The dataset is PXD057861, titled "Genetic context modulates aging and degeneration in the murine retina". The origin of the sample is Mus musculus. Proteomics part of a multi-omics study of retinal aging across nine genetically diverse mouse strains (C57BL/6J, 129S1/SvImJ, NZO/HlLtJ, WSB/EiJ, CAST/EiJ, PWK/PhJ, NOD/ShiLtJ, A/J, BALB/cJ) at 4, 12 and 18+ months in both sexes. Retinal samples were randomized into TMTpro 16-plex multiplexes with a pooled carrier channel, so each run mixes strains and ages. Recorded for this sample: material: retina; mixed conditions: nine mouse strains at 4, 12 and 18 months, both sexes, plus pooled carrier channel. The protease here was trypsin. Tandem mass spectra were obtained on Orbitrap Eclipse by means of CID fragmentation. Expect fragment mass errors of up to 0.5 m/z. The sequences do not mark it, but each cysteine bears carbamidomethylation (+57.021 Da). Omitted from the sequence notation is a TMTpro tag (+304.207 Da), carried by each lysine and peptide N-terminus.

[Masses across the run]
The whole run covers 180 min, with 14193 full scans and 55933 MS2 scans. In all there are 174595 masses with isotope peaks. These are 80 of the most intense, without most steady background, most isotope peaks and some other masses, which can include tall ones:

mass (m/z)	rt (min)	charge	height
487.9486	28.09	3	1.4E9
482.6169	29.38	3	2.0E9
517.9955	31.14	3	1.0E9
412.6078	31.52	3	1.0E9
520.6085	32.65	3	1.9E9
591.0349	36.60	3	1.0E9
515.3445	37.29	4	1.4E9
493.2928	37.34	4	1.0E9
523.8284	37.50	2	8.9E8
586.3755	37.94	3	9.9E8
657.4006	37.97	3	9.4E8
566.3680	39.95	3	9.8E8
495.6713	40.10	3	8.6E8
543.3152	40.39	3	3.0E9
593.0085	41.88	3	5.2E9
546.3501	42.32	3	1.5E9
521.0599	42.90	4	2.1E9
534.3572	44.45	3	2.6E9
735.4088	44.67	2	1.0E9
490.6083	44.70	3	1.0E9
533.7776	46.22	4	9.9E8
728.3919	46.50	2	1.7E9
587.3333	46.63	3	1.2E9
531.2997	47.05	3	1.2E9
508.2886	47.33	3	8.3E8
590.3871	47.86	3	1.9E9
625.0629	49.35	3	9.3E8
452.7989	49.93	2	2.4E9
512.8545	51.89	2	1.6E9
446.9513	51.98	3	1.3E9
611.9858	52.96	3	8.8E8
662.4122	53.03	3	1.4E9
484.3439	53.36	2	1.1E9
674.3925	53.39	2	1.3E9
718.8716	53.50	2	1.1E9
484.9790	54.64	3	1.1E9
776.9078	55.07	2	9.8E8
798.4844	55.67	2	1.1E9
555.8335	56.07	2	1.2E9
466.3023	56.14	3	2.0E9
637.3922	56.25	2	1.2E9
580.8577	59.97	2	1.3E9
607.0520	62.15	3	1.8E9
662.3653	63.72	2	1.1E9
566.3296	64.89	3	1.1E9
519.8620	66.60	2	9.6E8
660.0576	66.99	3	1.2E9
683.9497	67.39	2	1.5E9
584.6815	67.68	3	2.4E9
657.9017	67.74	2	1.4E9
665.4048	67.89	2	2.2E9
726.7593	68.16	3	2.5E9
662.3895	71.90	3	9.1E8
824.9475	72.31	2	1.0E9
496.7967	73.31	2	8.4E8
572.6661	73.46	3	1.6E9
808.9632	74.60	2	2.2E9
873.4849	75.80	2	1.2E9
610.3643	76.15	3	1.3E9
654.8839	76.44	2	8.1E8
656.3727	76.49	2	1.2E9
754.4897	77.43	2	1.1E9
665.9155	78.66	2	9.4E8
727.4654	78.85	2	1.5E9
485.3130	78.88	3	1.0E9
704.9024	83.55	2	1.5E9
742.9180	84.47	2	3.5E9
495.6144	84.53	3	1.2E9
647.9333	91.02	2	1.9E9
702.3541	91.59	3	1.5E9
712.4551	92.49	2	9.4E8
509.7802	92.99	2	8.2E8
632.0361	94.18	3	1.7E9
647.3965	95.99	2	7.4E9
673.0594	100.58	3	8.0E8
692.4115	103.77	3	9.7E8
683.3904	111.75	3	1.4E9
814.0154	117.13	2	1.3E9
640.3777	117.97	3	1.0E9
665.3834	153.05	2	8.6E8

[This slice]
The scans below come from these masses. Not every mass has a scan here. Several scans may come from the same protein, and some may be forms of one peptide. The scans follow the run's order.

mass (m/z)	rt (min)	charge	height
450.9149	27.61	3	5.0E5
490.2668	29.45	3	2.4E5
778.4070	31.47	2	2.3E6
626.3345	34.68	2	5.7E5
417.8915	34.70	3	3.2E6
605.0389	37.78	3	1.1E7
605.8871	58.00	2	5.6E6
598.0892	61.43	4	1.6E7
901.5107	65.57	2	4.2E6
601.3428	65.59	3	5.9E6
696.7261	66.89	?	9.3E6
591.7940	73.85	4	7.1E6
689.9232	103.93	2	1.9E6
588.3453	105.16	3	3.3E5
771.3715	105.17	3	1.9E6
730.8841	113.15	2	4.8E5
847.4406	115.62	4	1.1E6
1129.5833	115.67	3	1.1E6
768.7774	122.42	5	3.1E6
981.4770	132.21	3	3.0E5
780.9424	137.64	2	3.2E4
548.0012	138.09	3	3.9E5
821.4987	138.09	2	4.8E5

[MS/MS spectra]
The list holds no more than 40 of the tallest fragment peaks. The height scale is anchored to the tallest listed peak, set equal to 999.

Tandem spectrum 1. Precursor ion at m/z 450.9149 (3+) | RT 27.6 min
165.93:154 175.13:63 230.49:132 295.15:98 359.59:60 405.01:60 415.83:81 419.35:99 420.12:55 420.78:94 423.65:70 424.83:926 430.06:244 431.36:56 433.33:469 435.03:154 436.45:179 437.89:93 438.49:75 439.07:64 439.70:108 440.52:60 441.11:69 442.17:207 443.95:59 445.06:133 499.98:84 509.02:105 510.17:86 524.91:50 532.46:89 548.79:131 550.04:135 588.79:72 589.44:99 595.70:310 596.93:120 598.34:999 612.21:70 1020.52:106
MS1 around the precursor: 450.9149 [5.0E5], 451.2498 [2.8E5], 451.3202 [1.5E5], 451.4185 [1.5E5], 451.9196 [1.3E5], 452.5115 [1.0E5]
Identified fragments:
175.13 y1
295.15 y4^2
359.59 y5^2
419.35 b1
445.06 precursor-H2O^3
532.46 b2
588.79 b7^2
589.44 y4
1020.52 b6
Sequence: NLTEEERR (0.98)

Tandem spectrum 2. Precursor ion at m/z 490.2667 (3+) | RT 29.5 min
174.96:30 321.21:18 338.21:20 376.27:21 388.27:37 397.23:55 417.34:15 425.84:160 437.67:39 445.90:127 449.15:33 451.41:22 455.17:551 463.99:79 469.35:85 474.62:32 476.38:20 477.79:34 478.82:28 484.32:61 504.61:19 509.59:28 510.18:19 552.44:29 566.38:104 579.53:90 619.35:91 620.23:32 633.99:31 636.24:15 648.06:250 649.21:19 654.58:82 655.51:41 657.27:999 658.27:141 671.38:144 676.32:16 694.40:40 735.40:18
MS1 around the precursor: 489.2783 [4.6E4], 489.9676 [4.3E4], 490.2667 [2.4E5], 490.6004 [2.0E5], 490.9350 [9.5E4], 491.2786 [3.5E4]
Identified fragments:
174.96 y1
376.27 b1
388.27 b4^2
425.84 y6^2
445.90 b5^2
451.41 y3
566.38 b7^2
579.53 y4
619.35 b3
620.23 b3 iso1
648.06 b8^2
694.40 y5
Sequence: AQDRDQIYR (0.99)

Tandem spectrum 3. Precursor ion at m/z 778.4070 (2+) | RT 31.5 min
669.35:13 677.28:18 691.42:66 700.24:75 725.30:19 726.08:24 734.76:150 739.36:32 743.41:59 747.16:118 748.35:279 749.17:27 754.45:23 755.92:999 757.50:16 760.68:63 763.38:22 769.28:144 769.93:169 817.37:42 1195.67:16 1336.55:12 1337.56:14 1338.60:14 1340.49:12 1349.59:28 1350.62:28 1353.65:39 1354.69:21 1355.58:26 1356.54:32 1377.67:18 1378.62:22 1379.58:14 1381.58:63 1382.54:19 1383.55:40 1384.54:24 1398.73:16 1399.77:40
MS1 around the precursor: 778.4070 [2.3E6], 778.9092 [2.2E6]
Identified fragments:
739.36 b3
743.41 y9-NH3
769.28 precursor-H2O^2
817.37 y10
1353.65 a12
1381.58 b12
1382.54 b12 iso1
Sequence: SYR(+28.03)GGGGGGGGWR (0.40)

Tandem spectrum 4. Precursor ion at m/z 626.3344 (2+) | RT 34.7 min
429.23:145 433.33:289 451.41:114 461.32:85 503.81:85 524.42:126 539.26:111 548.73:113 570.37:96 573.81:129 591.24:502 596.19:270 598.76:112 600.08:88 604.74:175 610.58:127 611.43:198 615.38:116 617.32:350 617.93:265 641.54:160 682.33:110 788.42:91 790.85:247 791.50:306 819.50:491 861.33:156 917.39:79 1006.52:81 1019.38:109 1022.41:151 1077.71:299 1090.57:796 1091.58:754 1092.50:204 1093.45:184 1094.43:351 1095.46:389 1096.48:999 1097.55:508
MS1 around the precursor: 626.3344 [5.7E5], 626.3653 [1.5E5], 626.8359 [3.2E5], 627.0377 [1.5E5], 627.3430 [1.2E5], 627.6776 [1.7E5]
Identified fragments:
433.33 b1
570.37 b2
611.43 y5
617.32 precursor-H2O^2
641.54 b3
682.33 y6
788.42 b4
819.50 y7
1006.52 b6
1077.71 b7
Sequence: QHAFSMAR (0.99)

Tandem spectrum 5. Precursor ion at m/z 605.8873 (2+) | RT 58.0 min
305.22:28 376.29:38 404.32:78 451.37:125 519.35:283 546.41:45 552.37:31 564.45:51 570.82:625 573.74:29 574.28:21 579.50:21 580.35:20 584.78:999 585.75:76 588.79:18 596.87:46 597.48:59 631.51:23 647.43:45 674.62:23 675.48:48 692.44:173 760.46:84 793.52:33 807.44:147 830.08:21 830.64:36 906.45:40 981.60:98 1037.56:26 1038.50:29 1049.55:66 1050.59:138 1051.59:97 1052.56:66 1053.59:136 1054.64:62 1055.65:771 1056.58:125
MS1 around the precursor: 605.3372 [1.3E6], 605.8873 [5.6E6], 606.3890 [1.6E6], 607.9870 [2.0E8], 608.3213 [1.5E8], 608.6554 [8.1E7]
Identified fragments: no ion series assigned
Sequence: unassigned

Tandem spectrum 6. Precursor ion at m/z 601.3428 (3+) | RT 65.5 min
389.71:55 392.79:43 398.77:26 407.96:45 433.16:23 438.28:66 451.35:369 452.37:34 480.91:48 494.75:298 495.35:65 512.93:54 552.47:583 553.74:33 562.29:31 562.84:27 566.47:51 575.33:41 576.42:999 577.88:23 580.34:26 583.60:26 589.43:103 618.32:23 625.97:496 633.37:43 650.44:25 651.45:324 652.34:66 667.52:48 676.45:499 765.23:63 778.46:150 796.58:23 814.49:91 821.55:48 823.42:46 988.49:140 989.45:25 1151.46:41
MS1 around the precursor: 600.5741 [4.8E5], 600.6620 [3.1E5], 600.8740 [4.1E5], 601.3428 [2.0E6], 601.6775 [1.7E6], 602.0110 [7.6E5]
Identified fragments:
407.96 y4^2
438.28 b5^2
451.35 y1
452.37 y1 iso1
494.75 b6^2
512.93 y6^2
552.47 y2
576.42 b7^2
618.32 b3
625.97 b8^2
633.37 y3-H2O
651.45 y3
652.34 y3 iso1
667.52 b9-H2O^2
676.45 b9^2
778.46 b4
796.58 y4-H2O
814.49 y4
988.49 b6
989.45 b6 iso1
1151.46 b7
Sequence: QANCPLYVTK (0.99)

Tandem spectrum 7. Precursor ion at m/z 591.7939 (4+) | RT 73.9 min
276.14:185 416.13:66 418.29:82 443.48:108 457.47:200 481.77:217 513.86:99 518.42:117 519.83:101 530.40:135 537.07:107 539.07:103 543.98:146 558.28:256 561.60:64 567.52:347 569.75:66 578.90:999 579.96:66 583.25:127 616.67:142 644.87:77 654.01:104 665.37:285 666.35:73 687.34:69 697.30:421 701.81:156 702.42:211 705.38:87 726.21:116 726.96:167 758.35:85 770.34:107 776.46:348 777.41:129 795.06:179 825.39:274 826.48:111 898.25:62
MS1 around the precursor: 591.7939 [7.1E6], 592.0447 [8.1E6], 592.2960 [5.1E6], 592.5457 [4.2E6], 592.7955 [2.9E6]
Identified fragments:
276.14 y2
418.29 b1
457.47 b5^2
481.77 y7^2
518.42 y4
539.07 y8^2 or b6^2
567.52 b11^3
665.37 y5
666.35 y5 iso1
687.34 b3-H2O
697.30 b14^3
701.81 b9^2
705.38 b3
726.21 y11^2
770.34 b10^2
776.46 b4
777.41 b4 iso1
795.06 y12^2
825.39 y6
826.48 y6 iso1
Sequence: IWTAHYDPNHCFIETR (0.99)

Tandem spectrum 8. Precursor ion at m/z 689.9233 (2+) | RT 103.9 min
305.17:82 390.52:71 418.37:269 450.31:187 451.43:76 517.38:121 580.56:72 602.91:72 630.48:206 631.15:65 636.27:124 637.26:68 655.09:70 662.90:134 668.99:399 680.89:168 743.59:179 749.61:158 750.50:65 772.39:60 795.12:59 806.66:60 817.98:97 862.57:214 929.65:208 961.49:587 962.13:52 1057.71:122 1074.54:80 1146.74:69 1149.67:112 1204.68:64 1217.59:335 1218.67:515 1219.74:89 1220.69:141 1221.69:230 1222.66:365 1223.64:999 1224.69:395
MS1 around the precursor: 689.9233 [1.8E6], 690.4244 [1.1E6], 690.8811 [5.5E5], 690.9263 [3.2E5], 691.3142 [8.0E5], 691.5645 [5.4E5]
Identified fragments:
305.17 y2-NH3
390.52 a1
418.37 b1
450.31 y3
451.43 y3 iso1
517.38 b2
630.48 b3
636.27 y5
637.26 y5 iso1
680.89 precursor-H2O^2
743.59 b4
749.61 y6
750.50 y6 iso1
862.57 y7
929.65 b6
961.49 y8
1057.71 b7
1204.68 b8
Sequence: LVLLGEQFR (0.99)

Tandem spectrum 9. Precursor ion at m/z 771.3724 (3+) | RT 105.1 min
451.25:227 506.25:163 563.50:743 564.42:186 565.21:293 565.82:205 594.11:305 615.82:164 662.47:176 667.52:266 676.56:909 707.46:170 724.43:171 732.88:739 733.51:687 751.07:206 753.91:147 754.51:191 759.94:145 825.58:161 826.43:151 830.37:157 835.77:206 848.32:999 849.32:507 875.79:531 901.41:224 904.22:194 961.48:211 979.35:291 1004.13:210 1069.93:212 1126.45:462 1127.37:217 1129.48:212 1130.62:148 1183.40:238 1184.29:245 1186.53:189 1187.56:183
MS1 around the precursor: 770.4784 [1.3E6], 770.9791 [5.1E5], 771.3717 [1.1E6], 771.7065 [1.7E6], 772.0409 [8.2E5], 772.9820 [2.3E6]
Identified fragments:
506.25 y4
565.21 y11^2
594.11 y12^2
667.52 y13^2 or b10-H2O^2
676.56 b10^2
724.43 y14^2
732.88 b11^2
830.37 y8-H2O
848.32 y8
849.32 y8 iso1
875.79 b14^2
961.48 y9
979.35 b6
1004.13 b17^2
1069.93 b18^2
1126.45 b7
1127.37 b7 iso1
1129.48 y11
1130.62 y11 iso1
1183.40 b8
1186.53 y12
Sequence: LGDDCNFGPALGEVGEAMR (0.99)

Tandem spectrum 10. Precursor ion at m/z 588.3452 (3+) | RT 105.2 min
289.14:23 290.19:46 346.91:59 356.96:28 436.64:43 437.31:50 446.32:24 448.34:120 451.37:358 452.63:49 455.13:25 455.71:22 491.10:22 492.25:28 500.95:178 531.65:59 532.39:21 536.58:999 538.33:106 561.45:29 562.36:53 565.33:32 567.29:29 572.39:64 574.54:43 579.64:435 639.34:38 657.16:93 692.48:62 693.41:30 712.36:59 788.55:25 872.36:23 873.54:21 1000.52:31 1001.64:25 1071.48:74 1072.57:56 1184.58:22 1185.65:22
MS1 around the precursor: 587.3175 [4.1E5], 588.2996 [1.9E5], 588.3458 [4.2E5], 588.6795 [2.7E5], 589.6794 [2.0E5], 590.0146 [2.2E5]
Identified fragments:
290.19 y2^2
346.91 y3^2
446.32 y5^2
451.37 y1
500.95 b5^2
536.58 b6^2
561.45 y2-H2O
562.36 y2-NH3
565.33 b2
657.16 b8^2
692.48 y3
693.41 y3 iso1
712.36 b3
872.36 b4
1000.52 b5
1071.48 b6
1072.57 b6 iso1
1184.58 b7
Sequence: LFFCQALQK (0.99)

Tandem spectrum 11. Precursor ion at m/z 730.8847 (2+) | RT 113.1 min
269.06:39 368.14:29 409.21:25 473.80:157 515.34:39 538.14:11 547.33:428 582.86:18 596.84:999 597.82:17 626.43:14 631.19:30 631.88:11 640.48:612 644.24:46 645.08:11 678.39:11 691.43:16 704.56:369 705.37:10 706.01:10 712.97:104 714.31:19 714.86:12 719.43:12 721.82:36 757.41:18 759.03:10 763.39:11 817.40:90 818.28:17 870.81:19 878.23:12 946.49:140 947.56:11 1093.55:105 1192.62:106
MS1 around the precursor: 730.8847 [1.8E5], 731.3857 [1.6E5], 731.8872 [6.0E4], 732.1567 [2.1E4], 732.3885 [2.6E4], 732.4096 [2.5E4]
Identified fragments:
269.06 y2
368.14 y3
515.34 y4
644.24 y5
645.08 y5 iso1
704.56 b4
705.37 b4 iso1
721.82 precursor-H2O^2
817.40 b5
818.28 b5 iso1
946.49 b6
947.56 b6 iso1
1093.55 b7
1192.62 b8
Sequence: NEGVIEFVSY (0.99)

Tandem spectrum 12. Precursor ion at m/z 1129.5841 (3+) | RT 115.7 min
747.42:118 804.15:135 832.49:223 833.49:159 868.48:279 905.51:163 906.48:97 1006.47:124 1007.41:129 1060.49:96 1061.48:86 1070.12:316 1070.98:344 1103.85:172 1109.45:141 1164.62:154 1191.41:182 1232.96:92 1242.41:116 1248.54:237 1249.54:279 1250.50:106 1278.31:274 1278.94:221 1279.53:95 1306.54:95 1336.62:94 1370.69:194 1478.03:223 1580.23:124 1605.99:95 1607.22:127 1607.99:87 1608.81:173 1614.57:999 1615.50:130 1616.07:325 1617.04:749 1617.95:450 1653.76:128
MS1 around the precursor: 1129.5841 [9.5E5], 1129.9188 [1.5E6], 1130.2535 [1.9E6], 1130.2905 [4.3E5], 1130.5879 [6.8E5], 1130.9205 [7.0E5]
Identified fragments:
832.49 b5
905.51 y8
906.48 y8 iso1
1006.47 y9
1060.49 b7
1070.12 b13^2
1191.41 b15^2
1248.54 y11
1278.31 y19^2
1370.69 b19^2
1605.99 b9
1607.22 b23^2
Sequence: EGLLDVEKLECEDELTGAEISCLR (0.90)

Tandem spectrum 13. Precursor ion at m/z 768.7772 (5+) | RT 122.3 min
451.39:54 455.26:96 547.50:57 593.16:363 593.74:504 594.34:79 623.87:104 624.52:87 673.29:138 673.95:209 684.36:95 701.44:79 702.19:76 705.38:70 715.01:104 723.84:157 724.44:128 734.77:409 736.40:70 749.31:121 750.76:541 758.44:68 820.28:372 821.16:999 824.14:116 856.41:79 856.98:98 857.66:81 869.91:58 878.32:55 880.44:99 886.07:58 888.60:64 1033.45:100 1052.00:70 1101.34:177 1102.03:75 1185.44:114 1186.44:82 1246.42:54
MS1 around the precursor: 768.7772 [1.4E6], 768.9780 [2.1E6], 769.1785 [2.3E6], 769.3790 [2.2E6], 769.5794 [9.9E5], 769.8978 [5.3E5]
Identified fragments:
593.74 y11^2
623.87 b9^2
723.84 b11^2
749.31 y7
758.44 b5
820.28 y15^2
824.14 b13^2
869.91 y16^2
878.32 y8
1033.45 y20^2
1101.34 b19^2
1185.44 y11
1186.44 y11 iso1
Sequence: LGLGIDEDEVTAEEPSAAVPDEIPPLEGDEDASR (0.60)

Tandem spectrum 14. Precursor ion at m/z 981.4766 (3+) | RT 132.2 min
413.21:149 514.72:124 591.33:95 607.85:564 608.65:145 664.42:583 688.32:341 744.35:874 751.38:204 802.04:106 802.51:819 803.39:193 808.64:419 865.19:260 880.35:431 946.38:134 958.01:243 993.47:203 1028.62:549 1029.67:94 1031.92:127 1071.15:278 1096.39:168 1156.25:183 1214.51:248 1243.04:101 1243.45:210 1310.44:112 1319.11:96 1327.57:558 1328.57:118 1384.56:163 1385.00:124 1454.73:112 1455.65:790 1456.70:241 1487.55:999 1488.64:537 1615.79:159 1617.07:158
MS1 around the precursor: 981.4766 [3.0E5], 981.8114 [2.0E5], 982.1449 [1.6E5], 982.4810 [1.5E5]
Identified fragments:
514.72 b8^2
591.33 y5
607.85 b9^2
664.42 b10^2
688.32 b5
744.35 y12^2
751.38 y6
802.51 b6
803.39 b6 iso1
808.64 y13^2
865.19 y14^2
880.35 y7
958.01 y15^2
993.47 y8
1028.62 b8
1029.67 b8 iso1
1031.92 b16^2
1071.15 y17^2
1096.39 b17^2
1156.25 y9
1214.51 b9
1243.45 y10
1319.11 b21^2
1327.57 b10
1328.57 b10 iso1
1384.56 b22^2
1455.65 b11
1456.70 b11 iso1
1487.55 y12
1488.64 y12 iso1
1615.79 y13
Sequence: SGPAANPEWIQPFSYLECGDLMR (0.99)

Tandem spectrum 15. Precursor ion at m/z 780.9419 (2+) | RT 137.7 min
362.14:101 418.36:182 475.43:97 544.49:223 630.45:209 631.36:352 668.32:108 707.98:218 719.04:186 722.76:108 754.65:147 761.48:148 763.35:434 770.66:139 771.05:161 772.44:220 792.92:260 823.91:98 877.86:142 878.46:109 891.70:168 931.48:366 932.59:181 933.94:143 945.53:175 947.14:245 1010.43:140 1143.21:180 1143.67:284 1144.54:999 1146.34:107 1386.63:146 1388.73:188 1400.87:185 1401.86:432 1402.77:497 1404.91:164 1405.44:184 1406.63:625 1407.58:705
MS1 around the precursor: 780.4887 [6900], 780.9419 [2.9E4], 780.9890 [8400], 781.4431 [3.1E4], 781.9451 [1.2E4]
Identified fragments:
418.36 b1
630.45 b3
931.48 y7
932.59 y7 iso1
1143.67 y9
Sequence: LPDIFSVYFR (0.90)

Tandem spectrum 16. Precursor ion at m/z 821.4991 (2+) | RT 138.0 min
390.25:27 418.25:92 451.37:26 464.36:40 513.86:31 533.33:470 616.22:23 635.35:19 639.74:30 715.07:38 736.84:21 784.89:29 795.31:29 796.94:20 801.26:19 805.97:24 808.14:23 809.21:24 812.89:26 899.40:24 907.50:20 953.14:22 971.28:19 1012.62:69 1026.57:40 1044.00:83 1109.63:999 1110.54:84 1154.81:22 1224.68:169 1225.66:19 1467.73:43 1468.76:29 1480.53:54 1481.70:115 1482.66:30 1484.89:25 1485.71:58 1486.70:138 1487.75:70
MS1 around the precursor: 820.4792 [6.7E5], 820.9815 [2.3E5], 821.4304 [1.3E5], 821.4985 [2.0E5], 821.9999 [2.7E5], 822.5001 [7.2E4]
Identified fragments:
390.25 a1
418.25 b1
533.33 b2
616.22 y5
899.40 y8
1012.62 y9
1026.57 b7
1109.63 y10
1110.54 y10 iso1
1154.81 b8
1224.68 y11
1225.66 b9
1467.73 b11
1468.76 b11 iso1
Sequence: IDPLALVQAIER (0.99)

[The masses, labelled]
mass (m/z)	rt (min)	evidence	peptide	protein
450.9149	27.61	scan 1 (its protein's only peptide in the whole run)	NLTEEERR	Mfap1a (rests on one peptide)
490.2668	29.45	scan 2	AQDRDQIYR	Tra2b
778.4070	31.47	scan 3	SYR(+28.03)GGGGGGGGWR (only a guess)	Tra2b, if the peptide is right
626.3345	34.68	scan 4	QHAFSMAR	Syn1
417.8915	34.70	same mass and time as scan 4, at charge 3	QHAFSMAR	Syn1
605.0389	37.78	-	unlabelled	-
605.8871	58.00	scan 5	unlabelled	-
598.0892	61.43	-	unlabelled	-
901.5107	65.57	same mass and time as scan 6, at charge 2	QANCPLYVTK	Dpysl4
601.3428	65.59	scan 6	QANCPLYVTK	Dpysl4
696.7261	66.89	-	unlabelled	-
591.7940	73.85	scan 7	IWTAHYDPNHCFIETR	Alg2
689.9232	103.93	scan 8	LVLLGEQFR	Gucy1b1
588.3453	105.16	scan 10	LFFCQALQK	Fcsk
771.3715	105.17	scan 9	LGDDCNFGPALGEVGEAMR	Sh3gl2
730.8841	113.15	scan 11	NEGVIEFVSY	Srsf4
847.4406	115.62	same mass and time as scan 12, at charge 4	EGLLDVEKLECEDELTGAEISCLR	Gucy1b1
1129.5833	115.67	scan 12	EGLLDVEKLECEDELTGAEISCLR	Gucy1b1
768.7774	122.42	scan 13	LGLGIDEDEVTAEEPSAAVPDEIPPLEGDEDASR (uncertain)	Hsp90ab1, if the peptide is right
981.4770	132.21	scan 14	SGPAANPEWIQPFSYLECGDLMR	Fcsk
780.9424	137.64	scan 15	LPDIFSVYFR	Trip12
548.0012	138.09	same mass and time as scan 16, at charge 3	IDPLALVQAIER	Trip12
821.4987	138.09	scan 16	IDPLALVQAIER	Trip12

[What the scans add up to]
- Scans 8 and 12: 2 peptides of Guanylate cyclase soluble subunit beta-1 (Gucy1b1, O54865). These scans cover residues 282-305 and 352-360 of its 620 residues.
- Scans 10 and 14: 2 peptides of L-fucose kinase (Fcsk, Q7TMC8). These scans cover residues 549-557 and 626-648 of its 1090 residues.
- Scans 15 and 16: 2 peptides of E3 ubiquitin-protein ligase TRIP12 (Trip12, G5E870). These scans cover residues 946-955 and 1322-1333 of its 2025 residues.